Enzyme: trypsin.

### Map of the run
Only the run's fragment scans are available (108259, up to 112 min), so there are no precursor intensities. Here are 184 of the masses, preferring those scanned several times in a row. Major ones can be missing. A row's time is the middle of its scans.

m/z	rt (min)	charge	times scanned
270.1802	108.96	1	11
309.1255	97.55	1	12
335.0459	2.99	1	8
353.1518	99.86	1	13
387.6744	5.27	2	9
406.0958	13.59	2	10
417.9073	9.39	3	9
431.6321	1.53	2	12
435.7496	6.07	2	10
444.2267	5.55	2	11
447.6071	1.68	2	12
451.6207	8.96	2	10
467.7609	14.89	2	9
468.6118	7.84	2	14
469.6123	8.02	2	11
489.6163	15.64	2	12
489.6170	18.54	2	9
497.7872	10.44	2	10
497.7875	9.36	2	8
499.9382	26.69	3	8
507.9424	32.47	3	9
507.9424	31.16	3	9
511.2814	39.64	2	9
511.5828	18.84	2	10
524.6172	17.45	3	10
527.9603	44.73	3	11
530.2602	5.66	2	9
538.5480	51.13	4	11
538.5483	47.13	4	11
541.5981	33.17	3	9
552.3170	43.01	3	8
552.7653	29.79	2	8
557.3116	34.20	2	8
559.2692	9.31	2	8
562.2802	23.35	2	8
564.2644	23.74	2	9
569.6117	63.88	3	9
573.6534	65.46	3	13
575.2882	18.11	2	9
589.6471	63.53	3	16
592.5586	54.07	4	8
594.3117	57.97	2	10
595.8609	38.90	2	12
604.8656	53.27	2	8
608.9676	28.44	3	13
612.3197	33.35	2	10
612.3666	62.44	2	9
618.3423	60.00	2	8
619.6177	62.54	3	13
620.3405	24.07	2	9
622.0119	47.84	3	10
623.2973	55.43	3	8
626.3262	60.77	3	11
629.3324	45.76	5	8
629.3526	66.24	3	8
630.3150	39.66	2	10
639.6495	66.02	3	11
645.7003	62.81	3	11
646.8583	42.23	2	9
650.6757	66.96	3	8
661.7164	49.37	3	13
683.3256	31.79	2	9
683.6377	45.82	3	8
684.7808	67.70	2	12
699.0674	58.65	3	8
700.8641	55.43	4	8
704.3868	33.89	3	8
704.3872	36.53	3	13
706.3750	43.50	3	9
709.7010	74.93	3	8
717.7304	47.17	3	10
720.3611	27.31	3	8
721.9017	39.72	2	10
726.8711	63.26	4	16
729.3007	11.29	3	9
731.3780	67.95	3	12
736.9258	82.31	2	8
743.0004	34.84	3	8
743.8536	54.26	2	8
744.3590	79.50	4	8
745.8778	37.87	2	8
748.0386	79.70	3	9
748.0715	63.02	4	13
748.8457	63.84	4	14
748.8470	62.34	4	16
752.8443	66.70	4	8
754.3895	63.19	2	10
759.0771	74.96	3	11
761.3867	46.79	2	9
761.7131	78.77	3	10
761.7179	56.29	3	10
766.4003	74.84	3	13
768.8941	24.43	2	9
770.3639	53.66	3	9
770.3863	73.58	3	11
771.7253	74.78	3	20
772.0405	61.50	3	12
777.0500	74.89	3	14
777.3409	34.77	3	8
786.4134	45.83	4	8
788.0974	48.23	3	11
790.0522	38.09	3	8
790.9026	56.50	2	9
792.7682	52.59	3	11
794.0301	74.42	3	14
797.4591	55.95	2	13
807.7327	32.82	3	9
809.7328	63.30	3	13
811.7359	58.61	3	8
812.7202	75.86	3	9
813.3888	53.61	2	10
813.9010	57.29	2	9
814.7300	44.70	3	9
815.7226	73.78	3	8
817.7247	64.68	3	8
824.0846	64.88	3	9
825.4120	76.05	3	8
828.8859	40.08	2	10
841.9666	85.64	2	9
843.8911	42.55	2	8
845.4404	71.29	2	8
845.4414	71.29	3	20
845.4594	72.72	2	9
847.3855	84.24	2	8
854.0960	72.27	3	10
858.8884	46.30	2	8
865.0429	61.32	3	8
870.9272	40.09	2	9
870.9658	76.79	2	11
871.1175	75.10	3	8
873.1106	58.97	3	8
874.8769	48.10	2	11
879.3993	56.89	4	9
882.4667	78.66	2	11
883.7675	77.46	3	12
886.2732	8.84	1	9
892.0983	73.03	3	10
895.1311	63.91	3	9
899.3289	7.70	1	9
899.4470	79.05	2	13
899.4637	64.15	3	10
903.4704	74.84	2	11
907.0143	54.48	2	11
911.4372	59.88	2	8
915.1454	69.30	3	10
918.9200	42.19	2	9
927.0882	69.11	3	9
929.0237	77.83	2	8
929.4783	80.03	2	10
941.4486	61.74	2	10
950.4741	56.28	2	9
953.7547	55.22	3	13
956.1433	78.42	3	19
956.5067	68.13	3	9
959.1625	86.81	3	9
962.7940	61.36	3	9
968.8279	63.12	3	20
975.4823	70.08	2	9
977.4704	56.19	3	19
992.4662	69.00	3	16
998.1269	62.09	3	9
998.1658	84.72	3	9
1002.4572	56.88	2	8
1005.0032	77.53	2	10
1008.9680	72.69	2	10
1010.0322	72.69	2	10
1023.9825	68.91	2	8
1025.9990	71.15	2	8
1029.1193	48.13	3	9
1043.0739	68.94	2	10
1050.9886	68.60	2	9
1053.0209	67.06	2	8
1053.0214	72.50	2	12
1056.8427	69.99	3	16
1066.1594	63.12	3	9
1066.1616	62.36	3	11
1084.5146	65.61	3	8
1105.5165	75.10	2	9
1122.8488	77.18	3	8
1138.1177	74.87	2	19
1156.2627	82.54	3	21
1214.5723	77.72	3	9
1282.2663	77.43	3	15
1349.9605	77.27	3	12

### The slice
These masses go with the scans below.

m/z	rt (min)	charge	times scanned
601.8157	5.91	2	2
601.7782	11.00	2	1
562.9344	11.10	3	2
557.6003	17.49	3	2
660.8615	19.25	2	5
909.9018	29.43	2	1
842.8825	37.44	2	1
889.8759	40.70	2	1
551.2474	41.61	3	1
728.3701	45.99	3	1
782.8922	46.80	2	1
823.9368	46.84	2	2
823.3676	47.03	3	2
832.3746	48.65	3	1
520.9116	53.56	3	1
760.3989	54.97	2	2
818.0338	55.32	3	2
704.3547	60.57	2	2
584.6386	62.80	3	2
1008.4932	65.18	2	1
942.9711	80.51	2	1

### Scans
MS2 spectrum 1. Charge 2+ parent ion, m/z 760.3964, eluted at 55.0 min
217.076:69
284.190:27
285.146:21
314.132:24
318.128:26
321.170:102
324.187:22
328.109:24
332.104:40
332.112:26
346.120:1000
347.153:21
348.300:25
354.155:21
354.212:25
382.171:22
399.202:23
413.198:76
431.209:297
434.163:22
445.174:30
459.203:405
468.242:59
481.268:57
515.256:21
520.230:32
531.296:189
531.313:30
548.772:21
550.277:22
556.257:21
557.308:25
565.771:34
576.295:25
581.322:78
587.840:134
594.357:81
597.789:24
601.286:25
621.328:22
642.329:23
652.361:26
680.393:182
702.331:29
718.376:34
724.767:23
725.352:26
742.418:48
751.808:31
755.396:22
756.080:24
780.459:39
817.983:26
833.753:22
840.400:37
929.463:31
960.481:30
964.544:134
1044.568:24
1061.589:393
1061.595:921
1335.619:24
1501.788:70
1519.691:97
Proposed sequence: SEEIPGQVVLFSSK
Assignment confidence: 0.99
Assigned peaks: y3 (321.17); y4 (468.24); y5 (581.32); y6 (680.39); y9 (964.54); y10 (1061.60); y10(2+) (531.30); y11(2+) (587.84); y12(2+) (652.36); b2 (217.08); b3 (346.12); b4 (459.20); b5 (556.26); b8 (840.40); y10-NH3 (1044.57); b3-H2O (328.11); a3 (318.13); a4 (431.21); int PGQVVL (594.36)

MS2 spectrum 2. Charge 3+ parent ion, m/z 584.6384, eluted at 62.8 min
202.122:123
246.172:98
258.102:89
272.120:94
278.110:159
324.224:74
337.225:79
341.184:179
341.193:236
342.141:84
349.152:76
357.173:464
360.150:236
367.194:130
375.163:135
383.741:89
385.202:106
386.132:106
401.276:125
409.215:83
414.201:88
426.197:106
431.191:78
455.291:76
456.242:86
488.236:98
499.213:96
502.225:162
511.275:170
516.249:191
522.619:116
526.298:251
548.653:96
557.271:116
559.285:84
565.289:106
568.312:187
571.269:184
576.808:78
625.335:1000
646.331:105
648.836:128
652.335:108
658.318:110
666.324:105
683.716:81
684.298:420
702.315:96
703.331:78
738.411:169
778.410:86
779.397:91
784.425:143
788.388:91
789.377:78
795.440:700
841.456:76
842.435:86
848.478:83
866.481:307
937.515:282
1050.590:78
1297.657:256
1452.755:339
Proposed sequence: ADLGVDMLAAGIGNIHGK
Assignment confidence: 0.99
Assigned peaks: y3 (341.19); y5 (568.31); y6 (625.34); y7 (738.41); y8 (795.44); y9 (866.48); y10 (937.52); y11 (1050.59); y13(2+) (648.84); y15 (1452.76); y16(3+) (522.62); b4 (357.17); b5 (456.24); b6 (571.27); b7 (702.32); y8-NH3 (778.41); b7-H2O (684.30); int GVD (272.12); int DMLA (431.19)

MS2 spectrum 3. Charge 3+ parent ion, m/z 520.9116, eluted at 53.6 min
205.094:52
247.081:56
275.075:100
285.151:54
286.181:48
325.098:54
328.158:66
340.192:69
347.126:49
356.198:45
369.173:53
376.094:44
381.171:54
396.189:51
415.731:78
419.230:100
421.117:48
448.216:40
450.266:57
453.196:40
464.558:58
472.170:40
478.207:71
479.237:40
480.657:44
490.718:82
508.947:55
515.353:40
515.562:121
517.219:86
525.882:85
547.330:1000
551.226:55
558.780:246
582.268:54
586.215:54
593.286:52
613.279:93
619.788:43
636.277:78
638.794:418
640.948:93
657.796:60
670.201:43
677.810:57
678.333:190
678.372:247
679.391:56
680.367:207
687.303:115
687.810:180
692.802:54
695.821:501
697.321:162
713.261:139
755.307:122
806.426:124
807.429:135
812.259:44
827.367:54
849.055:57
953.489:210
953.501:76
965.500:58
Proposed sequence: GLNC(+57.02)YFQMPFRK
Assignment confidence: 0.99
Assigned peaks: y4 (547.33); y5 (678.37); y6 (806.43); y7 (953.50); y8(2+) (558.78); y9(2+) (638.79); y10(2+) (695.82); b3 (285.15); b6 (755.31); y2-NH3 (286.18); y10-NH3(2+) (687.30); int LNC(+57.02)Y (551.23); y10-NH3(2+) isotope (687.81)

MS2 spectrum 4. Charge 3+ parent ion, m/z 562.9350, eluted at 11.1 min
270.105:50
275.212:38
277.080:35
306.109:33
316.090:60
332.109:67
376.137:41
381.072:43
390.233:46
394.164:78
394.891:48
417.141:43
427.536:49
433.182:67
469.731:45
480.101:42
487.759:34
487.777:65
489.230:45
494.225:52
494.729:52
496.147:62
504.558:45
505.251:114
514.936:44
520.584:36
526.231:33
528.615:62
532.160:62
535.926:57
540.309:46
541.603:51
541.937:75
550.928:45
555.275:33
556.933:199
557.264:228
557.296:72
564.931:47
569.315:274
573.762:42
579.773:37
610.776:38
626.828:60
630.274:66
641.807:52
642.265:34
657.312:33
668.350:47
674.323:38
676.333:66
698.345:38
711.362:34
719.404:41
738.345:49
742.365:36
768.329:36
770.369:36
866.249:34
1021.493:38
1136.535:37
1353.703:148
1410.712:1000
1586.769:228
Proposed sequence: EM(+15.99)GTDYRVTIDDKK
Assignment confidence: 0.99
Assigned peaks: y2 (275.21); y3 (390.23); y6 (719.40); y8(2+) (487.78); y9(2+) (569.32); y10(2+) (626.83); y11 (1353.70); y12 (1410.71); y11-H2O(2+) (668.35); y13-H2O(2+) (770.37); b3-CH4SO (270.11); b3-H2O (316.09); b4-H2O (417.14); b9-H2O(2+) (526.23); a3 (306.11); parent-CH4SO(3+) (541.60); parent-H2O(3+) (556.93); parent-NH3(3+) (557.26); parent-CH4SO(3+) isotope (541.94)

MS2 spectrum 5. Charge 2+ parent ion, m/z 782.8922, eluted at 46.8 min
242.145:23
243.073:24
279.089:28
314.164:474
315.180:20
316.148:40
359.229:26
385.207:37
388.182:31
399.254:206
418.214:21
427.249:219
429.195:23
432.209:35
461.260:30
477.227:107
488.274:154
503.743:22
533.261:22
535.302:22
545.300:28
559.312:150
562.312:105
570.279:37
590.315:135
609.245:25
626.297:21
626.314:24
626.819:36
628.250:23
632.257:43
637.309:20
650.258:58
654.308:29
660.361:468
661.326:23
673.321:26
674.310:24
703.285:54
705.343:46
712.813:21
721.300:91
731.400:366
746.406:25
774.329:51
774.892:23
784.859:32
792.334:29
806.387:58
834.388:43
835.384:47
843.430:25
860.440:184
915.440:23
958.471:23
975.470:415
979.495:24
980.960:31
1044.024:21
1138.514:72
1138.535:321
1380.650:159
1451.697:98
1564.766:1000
Proposed sequence: IAEIYDEATAEAIR
Assignment confidence: 0.99
Assigned peaks: y4 (488.27); y5 (559.31); y6 (660.36); y7 (731.40); y8 (860.44); y9 (975.47); y10 (1138.54); y11(2+) (626.31); y12 (1380.65); y13 (1451.70); b3 (314.16); b4 (427.25); b5 (590.32); b6 (705.34); b7 (834.39); y8-NH3 (843.43); a7 (806.39); parent (1564.77); int AEAI (385.21); y11(2+) isotope (626.82)

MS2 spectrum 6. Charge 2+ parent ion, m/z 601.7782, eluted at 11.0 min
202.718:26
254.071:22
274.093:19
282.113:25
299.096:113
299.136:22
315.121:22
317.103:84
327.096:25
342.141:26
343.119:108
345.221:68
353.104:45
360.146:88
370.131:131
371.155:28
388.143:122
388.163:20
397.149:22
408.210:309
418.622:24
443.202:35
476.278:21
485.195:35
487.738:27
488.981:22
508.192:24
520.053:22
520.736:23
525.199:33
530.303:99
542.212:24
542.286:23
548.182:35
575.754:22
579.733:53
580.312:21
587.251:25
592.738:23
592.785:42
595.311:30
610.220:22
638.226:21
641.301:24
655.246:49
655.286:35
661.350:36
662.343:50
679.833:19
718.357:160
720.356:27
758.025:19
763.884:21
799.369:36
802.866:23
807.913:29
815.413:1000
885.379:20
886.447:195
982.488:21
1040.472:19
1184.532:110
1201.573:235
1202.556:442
Proposed sequence: SGGDAPGMNAAVR
Assignment confidence: 0.99
Assigned peaks: y3 (345.22); y5 (530.30); y7 (718.36); y8 (815.41); y8(2+) (408.21); y9 (886.45); b4 (317.10); b5 (388.14); b6 (485.20); b7 (542.21); b4-H2O (299.10); b5-H2O (370.13); b8-H2O (655.25); a5 (360.15); parent (1202.56); int MNAA (388.16)

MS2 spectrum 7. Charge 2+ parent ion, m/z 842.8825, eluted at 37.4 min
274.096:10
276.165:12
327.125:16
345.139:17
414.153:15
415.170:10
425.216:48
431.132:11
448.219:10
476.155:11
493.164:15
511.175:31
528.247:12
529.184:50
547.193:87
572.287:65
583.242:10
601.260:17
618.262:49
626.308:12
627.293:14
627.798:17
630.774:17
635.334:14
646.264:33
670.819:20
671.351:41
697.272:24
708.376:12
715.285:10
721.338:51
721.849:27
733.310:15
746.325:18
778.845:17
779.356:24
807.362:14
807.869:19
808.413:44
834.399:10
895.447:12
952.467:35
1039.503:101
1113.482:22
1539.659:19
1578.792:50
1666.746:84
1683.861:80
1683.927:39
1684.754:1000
Proposed sequence: AGDTSDVSGSHVFMFK
Assignment confidence: 0.99
Assigned peaks: y3 (425.22); y4 (572.29); y5 (671.35); y6 (808.41); y7 (895.45); y8 (952.47); y9 (1039.50); y11(2+) (627.29); y12(2+) (670.82); y13(2+) (721.34); y14(2+) (778.85); y15(2+) (807.36); b4 (345.14); b6 (547.19); b7 (646.26); b8 (733.31); b12 (1113.48); b13(2+) (630.77); y14-NH3 (1539.66); b4-H2O (327.13); b5-H2O (414.15); b6-H2O (529.18); b8-H2O (715.29); parent (1684.75); y11(2+) isotope (627.80); y15(2+) isotope (807.87)

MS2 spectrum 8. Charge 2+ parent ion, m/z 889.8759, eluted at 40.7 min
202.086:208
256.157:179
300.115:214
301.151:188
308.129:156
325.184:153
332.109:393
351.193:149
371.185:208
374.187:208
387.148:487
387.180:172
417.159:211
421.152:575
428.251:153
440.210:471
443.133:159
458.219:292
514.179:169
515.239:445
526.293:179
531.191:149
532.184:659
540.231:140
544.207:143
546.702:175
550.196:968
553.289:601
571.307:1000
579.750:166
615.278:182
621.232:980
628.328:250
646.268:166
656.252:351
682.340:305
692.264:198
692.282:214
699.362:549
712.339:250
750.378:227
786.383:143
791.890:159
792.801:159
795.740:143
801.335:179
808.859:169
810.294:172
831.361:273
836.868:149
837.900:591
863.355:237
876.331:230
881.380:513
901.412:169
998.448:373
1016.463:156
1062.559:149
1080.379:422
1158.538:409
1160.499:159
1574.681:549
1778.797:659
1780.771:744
Proposed sequence: AAIDSLGASDDAAAEDTDA
Assignment confidence: 0.99
Assigned peaks: y4 (421.15); y5 (550.20); y6 (621.23); y7 (692.28); y11 (1080.38); b4 (371.19); b5 (458.22); b6 (571.31); b7 (628.33); b8 (699.36); b9 (786.38); b10 (901.41); b11 (1016.46); b13 (1158.54); b17 (1574.68); y5-H2O (532.18); b5-H2O (440.21); b6-H2O (553.29); b11-H2O (998.45); parent-NH3(2+) (881.38); int DTD (332.11); int AAED (387.15); int AEDT (417.16)

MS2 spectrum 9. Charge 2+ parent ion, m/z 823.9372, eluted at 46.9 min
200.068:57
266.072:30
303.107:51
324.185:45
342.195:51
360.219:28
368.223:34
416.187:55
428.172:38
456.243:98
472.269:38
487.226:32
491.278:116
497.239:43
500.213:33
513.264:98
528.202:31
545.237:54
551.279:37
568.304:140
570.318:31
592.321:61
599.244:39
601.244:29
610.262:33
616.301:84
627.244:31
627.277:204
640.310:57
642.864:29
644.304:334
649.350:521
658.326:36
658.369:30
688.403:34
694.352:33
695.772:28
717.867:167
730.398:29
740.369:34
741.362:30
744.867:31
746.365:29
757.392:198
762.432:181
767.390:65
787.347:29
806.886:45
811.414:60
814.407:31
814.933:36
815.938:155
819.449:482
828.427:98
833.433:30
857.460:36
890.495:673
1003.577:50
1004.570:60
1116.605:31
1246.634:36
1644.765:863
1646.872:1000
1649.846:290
Proposed sequence: LVENGMIAGLGTGSTVK
Assignment confidence: 0.99
Assigned peaks: y5 (491.28); y6 (592.32); y7 (649.35); y8 (762.43); y9 (819.45); y10 (890.50); y11 (1003.58); y15(2+) (717.87); y16(2+) (767.39); b4 (456.24); b5 (513.26); b6 (644.30); b7 (757.39); b8 (828.43); y12-H2O (1116.61); b6-NH3 (627.28); b7-NH3 (740.37); b8-NH3 (811.41); parent-H2O(2+) (814.93); parent (1646.87)

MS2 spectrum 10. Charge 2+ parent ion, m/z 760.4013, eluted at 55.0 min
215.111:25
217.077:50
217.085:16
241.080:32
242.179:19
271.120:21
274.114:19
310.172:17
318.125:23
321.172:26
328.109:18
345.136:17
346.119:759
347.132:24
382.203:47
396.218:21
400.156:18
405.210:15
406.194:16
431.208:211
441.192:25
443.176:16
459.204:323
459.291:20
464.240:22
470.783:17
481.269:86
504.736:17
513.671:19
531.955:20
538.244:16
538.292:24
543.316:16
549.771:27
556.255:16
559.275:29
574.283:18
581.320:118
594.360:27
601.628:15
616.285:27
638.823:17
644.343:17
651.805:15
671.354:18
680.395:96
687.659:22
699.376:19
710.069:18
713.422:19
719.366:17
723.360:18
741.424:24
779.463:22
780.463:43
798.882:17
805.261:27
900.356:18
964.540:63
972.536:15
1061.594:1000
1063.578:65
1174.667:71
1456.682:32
The same precursor as scan 1 and at about the same time. Recurring here: that scan's b3, b4, b5, y3, y5, y6, y9 and y10.
Proposed sequence: SEEIPGQVVLFSSK
Assignment confidence: 0.99
Assigned peaks: y3 (321.17); y5 (581.32); y6 (680.40); y7 (779.46); y9 (964.54); y10 (1061.59); y11 (1174.67); b2 (217.09); b3 (346.12); b4 (459.20); b5 (556.26); b3-H2O (328.11); b4-H2O (441.19); b5-H2O (538.24); a3 (318.13); a4 (431.21); int PGQV (382.20); int IPGQ (396.22); int VVLF (459.29); int PGQVV (481.27)

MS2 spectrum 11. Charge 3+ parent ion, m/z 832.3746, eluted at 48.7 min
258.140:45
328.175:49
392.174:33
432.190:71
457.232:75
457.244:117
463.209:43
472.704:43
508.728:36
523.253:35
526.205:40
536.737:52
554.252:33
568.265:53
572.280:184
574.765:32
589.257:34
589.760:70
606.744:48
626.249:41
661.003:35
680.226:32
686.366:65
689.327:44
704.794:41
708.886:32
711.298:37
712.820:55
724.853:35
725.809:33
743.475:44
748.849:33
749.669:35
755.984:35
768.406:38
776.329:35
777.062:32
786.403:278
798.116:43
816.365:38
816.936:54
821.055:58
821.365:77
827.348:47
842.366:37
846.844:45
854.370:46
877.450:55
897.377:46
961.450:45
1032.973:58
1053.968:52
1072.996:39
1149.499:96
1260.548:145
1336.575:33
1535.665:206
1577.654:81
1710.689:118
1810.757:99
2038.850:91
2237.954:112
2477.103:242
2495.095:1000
Proposed sequence: not identified

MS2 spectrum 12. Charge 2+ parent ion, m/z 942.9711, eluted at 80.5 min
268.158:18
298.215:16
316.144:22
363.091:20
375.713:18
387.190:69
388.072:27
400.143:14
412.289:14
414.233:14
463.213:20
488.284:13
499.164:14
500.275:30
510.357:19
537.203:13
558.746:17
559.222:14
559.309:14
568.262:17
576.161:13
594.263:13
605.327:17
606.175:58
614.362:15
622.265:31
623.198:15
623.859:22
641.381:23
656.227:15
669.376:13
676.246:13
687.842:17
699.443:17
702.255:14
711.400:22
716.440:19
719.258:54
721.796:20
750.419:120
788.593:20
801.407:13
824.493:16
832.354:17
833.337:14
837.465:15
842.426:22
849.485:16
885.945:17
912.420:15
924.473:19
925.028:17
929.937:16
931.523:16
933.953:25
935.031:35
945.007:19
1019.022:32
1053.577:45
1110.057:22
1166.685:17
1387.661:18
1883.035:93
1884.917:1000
Proposed sequence: DSC(+57.02)QDLLGFVHLIPDR
Assignment confidence: 0.90
Assigned peaks: y3 (387.19); y4 (500.28); y6 (750.42); y7 (849.49); y9 (1053.58); y10 (1166.69); b3 (363.09); b5 (606.18); b6 (719.26); b7 (832.35); parent-H2O(2+) (933.95); parent (1884.92)

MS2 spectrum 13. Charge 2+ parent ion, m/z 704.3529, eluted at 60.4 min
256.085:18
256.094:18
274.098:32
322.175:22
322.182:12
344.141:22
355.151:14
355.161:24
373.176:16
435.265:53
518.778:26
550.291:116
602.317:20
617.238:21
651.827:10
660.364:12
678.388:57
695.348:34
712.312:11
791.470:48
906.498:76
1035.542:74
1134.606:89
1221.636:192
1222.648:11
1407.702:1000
Proposed sequence: DASVEDLKDLFR
Assignment confidence: 0.99
Assigned peaks: y2 (322.18); y3 (435.27); y4 (550.29); y5 (678.39); y6 (791.47); y7 (906.50); y8 (1035.54); y9 (1134.61); y10 (1221.64); b3 (274.10); b4 (373.18); b6 (617.24); y10-H2O(2+) (602.32); b3-H2O (256.09); b4-H2O (355.16); b7-H2O (712.31); parent-H2O(2+) (695.35); parent (1407.70); int VED (344.14); y10 isotope (1222.65)

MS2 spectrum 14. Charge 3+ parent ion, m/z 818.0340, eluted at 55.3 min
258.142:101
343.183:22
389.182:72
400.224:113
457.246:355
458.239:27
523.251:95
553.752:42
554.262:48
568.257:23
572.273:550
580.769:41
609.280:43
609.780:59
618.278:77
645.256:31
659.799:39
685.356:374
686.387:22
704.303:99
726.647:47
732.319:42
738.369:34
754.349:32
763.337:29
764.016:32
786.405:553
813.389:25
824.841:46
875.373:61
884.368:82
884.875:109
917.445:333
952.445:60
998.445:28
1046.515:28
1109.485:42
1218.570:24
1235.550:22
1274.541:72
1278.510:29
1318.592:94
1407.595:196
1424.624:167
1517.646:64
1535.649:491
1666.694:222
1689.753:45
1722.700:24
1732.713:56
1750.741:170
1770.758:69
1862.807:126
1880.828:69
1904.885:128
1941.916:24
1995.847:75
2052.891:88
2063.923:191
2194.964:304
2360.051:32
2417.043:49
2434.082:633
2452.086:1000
Proposed sequence: SGIMC(+57.02)TIHAYTGDQMTLDGPQR
Assignment confidence: 0.99
Assigned peaks: y3 (400.22); y4 (457.25); y5 (572.27); y6 (685.36); y6(2+) (343.18); y7 (786.41); y8 (917.45); y9(2+) (523.25); y10(2+) (580.77); y11(2+) (609.28); y12 (1318.59); y12(2+) (659.80); y15 (1689.75); y17(2+) (952.45); y18 (2063.92); y19 (2194.96); b3 (258.14); b4 (389.18); b7 (763.34); b11 (1235.55); b11(2+) (618.28); b13 (1407.60); b13(2+) (704.30); b14 (1535.65); b15 (1666.69); b16(2+) (884.37); b17 (1880.83); b18 (1995.85); b18(2+) (998.45); b19 (2052.89); y5-H2O (554.26); y13-H2O(2+) (732.32); b12-H2O (1274.54); b14-H2O (1517.65); b15-H2O(2+) (824.84); b16-NH3 (1750.74); b16-H2O(2+) (875.37); b17-H2O (1862.81); parent (2452.09); y11(2+) isotope (609.78); b16(2+) isotope (884.88)

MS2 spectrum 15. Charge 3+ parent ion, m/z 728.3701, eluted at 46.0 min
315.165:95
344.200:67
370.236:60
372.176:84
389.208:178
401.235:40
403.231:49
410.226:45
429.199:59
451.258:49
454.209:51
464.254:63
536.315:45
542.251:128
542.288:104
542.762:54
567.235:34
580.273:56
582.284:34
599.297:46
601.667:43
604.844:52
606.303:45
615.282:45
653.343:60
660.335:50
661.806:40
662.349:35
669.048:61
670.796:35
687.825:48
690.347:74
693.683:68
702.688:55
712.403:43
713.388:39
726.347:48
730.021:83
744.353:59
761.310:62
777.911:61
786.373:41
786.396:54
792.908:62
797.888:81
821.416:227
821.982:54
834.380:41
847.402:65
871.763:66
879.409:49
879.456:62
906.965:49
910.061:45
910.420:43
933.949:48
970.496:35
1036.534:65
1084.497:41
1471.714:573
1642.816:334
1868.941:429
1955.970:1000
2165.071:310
Proposed sequence: NLSGGIGIPYKPDQEPNDIR
Assignment confidence: 0.90
Assigned peaks: y3 (403.23); y9(2+) (542.25); y10(2+) (606.30); y11(2+) (687.83); y12 (1471.71); y13(2+) (792.91); y14(2+) (821.42); y17 (1868.94); y18 (1955.97); b3 (315.17); b6 (542.29); b8 (712.40); y6-NH3 (726.35); b7-NH3 (582.28); int PDQEP (567.24)

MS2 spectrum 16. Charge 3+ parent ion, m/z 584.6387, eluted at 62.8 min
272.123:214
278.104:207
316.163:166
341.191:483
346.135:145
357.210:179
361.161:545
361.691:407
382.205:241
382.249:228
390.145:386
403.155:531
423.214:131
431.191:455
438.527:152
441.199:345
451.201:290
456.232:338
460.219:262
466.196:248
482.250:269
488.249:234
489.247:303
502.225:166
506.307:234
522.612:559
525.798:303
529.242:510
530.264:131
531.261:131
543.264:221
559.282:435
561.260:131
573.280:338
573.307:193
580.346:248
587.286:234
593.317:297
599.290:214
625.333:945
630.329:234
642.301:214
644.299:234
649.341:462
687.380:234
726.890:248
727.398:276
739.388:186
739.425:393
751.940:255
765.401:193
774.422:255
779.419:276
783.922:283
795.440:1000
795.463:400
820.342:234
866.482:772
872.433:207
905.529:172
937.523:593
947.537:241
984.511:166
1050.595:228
Same precursor as scan 2 and at about the same time. Shared peaks include scan 2's y3, y6, y8, y9, y10 and y11.
Proposed sequence: ADLGVDMLAAGIGNIHGK
Assignment confidence: 0.90
Assigned peaks: y3 (341.19); y6 (625.33); y8 (795.44); y9 (866.48); y10 (937.52); y11 (1050.60); y11(2+) (525.80); y15(2+) (726.89); y16-H2O(2+) (774.42); int GVD (272.12); int DMLA (431.19)

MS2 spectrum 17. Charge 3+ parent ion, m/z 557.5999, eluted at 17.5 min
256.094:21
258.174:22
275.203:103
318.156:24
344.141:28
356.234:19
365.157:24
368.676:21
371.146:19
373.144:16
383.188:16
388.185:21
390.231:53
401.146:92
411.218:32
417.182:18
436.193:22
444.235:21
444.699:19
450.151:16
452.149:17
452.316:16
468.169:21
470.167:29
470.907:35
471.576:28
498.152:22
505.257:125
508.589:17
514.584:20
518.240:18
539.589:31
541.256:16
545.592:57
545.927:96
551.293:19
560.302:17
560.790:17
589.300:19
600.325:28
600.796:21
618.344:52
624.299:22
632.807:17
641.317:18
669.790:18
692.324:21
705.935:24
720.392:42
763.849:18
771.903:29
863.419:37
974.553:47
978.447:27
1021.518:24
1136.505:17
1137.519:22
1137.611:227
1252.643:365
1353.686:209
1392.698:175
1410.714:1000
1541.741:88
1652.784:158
Against scan 4, the neutral mass is about 16.01 Da lighter. Recurring here: scan 4's y3, y11 and y12.
Proposed sequence: EMGTDYRVTIDDKK
Assignment confidence: 0.99
Assigned peaks: y2 (275.20); y3 (390.23); y4 (505.26); y5 (618.34); y8 (974.55); y9 (1137.61); y10 (1252.64); y11 (1353.69); y12 (1410.71); y12(3+) (470.91); y13 (1541.74); y13(3+) (514.58); y2-NH3 (258.17); y5-H2O (600.33); y9-H2O(2+) (560.30); y9-NH3(2+) (560.79); y12-H2O (1392.70); b4-H2O (401.15); int IDD (344.14)

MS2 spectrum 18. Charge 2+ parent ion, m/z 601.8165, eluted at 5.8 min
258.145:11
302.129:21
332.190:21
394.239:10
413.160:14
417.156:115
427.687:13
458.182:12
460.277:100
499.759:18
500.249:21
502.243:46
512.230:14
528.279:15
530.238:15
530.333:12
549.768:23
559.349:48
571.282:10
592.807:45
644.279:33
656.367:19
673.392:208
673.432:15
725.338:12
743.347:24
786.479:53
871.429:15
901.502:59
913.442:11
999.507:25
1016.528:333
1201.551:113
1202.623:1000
Proposed sequence: SVDDINVKGQK
Assignment confidence: 0.99
Assigned peaks: y3 (332.19); y4 (460.28); y5 (559.35); y6 (673.39); y7 (786.48); y8 (901.50); y9 (1016.53); b3 (302.13); b4 (417.16); b5 (530.24); b6 (644.28); b7 (743.35); b8 (871.43); y2-NH3 (258.15); y6-NH3 (656.37); y9-NH3 (999.51); y9-H2O(2+) (499.76); y9-NH3(2+) (500.25); b5-H2O (512.23); b7-H2O (725.34); a5 (502.24); parent-H2O(2+) (592.81); parent (1202.62); int DDIN (458.18)

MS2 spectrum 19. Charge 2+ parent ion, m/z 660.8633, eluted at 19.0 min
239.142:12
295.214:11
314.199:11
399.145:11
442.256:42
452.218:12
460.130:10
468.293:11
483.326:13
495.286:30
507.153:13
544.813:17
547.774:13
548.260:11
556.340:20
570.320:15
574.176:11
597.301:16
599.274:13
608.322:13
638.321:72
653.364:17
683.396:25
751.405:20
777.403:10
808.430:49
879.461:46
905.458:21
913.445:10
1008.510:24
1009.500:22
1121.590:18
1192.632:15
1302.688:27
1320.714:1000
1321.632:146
Proposed sequence: KAIEAGISVYNR
Assignment confidence: 0.99
Assigned peaks: y3 (452.22); y5 (638.32); y6 (751.41); y7 (808.43); y8 (879.46); y9 (1008.51); y10 (1121.59); y11 (1192.63); b4 (442.26); b6 (570.32); b7 (683.40); b3-H2O (295.21); b5-H2O (495.29); parent (1320.71)

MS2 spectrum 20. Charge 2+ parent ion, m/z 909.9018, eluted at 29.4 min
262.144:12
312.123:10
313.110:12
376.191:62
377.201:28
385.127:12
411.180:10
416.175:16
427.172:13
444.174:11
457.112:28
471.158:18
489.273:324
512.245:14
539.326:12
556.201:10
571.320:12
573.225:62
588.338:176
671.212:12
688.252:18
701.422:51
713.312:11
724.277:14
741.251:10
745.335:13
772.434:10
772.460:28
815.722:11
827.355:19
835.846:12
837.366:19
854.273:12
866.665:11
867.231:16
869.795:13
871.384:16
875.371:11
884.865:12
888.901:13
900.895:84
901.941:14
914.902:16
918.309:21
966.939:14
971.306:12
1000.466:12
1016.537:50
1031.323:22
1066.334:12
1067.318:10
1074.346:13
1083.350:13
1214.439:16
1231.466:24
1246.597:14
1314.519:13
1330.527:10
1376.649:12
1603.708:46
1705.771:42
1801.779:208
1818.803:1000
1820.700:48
Proposed sequence: NTNNEDDDEALVLNSR
Assignment confidence: 0.99
Assigned peaks: y3 (376.19); y4 (489.27); y5 (588.34); y6 (701.42); y7 (772.46); y9 (1016.54); y11 (1246.60); y13(2+) (745.34); y14 (1603.71); b4 (444.17); b5 (573.23); b6 (688.25); b8 (918.31); b11 (1231.47); b12 (1330.53); y5-NH3 (571.32); b3-H2O (312.12); b3-NH3 (313.11); b5-NH3 (556.20); b6-NH3 (671.21); b11-NH3 (1214.44); parent-H2O(2+) (900.90); parent (1818.80)

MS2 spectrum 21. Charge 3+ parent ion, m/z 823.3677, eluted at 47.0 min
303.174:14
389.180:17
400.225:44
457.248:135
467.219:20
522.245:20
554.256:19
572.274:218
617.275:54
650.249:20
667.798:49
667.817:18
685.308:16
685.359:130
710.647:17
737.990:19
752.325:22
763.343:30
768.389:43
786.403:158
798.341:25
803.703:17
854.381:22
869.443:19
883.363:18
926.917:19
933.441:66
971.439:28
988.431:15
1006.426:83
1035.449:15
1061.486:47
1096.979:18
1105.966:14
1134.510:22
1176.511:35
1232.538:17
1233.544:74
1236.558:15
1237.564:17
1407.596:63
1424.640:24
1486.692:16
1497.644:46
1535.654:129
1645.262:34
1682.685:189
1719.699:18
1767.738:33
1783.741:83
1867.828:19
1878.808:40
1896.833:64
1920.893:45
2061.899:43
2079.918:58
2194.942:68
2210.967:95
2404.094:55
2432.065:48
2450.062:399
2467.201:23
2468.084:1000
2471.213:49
Compared with scan 14, this peptide measures about 16.00 Da heavier. Shared peaks include scan 14's b7, b13, b14, y3, y4, y5, y6 and y7. Shifted by that mass, divided by the ion's charge: scan 14's b15 to 1682.69, b17 to 1896.83, b18(2+) to 1006.43, y8 to 933.44, y11(2+) to 617.28.
Proposed sequence: SGIMC(+57.02)TIHAYTGDQM(+15.99)TLDGPQR
Assignment confidence: 0.99
Assigned peaks: y2 (303.17); y3 (400.23); y4 (457.25); y5 (572.27); y6 (685.36); y7 (786.40); y8 (933.44); y8(2+) (467.22); y9 (1061.49); y10 (1176.51); y11 (1233.54); y11(2+) (617.28); y12(2+) (667.80); y13 (1497.64); y18 (2079.92); y19 (2210.97); y19(2+) (1105.97); b4 (389.18); b6 (650.25); b7 (763.34); b9 (971.44); b10 (1134.51); b13 (1407.60); b14 (1535.65); b15 (1682.69); b16 (1783.74); b17 (1896.83); b18(2+) (1006.43); y5-H2O (554.26); y7-H2O (768.39); y8-CH4SO (869.44); y9-H2O(2+) (522.25); y18-H2O (2061.90); y19-H2O(2+) (1096.98); b16-H2O(2+) (883.36); b17-H2O (1878.81); parent (2468.08)

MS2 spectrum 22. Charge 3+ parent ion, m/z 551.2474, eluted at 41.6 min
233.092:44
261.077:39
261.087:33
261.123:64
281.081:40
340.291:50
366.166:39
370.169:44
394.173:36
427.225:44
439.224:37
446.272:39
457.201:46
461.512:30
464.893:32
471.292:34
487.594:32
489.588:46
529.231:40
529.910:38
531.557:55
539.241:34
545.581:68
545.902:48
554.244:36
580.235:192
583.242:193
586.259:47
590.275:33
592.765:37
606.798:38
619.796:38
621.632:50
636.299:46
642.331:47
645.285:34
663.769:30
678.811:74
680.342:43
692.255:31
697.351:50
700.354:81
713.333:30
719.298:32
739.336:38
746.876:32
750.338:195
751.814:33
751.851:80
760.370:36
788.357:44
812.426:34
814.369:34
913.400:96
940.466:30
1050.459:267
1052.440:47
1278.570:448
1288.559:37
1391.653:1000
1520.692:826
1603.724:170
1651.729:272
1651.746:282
Proposed sequence: MEILDHYGIDC(+57.02)TGK
Assignment confidence: 0.99
Assigned peaks: y5 (580.24); y7 (750.34); y8 (913.40); y8(2+) (457.20); y9 (1050.46); y10(2+) (583.24); y11 (1278.57); y12 (1391.65); y13 (1520.69); b2 (261.09); b6 (739.34); b6(2+) (370.17); y13-H2O(2+) (751.85); a2 (233.09); parent-NH3(3+) (545.58); parent (1651.73)

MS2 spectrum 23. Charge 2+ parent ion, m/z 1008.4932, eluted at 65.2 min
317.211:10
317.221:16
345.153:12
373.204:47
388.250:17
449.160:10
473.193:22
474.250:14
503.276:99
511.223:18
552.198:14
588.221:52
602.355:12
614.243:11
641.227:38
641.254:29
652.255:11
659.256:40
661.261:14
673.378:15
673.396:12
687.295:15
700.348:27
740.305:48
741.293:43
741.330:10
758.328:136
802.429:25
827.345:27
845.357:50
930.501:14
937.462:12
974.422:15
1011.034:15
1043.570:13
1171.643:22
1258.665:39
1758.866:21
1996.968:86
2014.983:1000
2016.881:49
Proposed sequence: AANSEDAVSGALQEAVDAGIK
Assignment confidence: 0.99
Assigned peaks: y3 (317.22); y4 (388.25); y5 (503.28); y6 (602.36); y7 (673.40); y8 (802.43); y9 (930.50); y10 (1043.57); y12 (1171.64); y13 (1258.67); y19(2+) (937.46); b5 (473.19); b6 (588.22); b7 (659.26); b8 (758.33); b9 (845.36); b7-H2O (641.25); b8-NH3 (741.29); b9-H2O (827.35)

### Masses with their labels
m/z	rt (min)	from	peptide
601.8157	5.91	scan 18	SVDDINVKGQK
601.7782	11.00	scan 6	SGGDAPGMNAAVR
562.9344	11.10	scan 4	EM(+15.99)GTDYRVTIDDKK
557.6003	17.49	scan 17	EMGTDYRVTIDDKK
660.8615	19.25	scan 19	KAIEAGISVYNR
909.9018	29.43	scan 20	NTNNEDDDEALVLNSR
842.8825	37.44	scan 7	AGDTSDVSGSHVFMFK
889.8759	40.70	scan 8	AAIDSLGASDDAAAEDTDA
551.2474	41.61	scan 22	MEILDHYGIDC(+57.02)TGK
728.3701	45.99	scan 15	NLSGGIGIPYKPDQEPNDIR
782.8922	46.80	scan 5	IAEIYDEATAEAIR
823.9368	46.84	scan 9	LVENGMIAGLGTGSTVK
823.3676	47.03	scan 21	SGIMC(+57.02)TIHAYTGDQM(+15.99)TLDGPQR
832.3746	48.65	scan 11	not assigned
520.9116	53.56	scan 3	GLNC(+57.02)YFQMPFRK
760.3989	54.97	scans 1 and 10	SEEIPGQVVLFSSK
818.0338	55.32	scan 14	SGIMC(+57.02)TIHAYTGDQMTLDGPQR
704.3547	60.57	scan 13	DASVEDLKDLFR
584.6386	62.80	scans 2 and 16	ADLGVDMLAAGIGNIHGK
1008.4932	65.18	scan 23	AANSEDAVSGALQEAVDAGIK
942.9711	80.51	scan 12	DSC(+57.02)QDLLGFVHLIPDR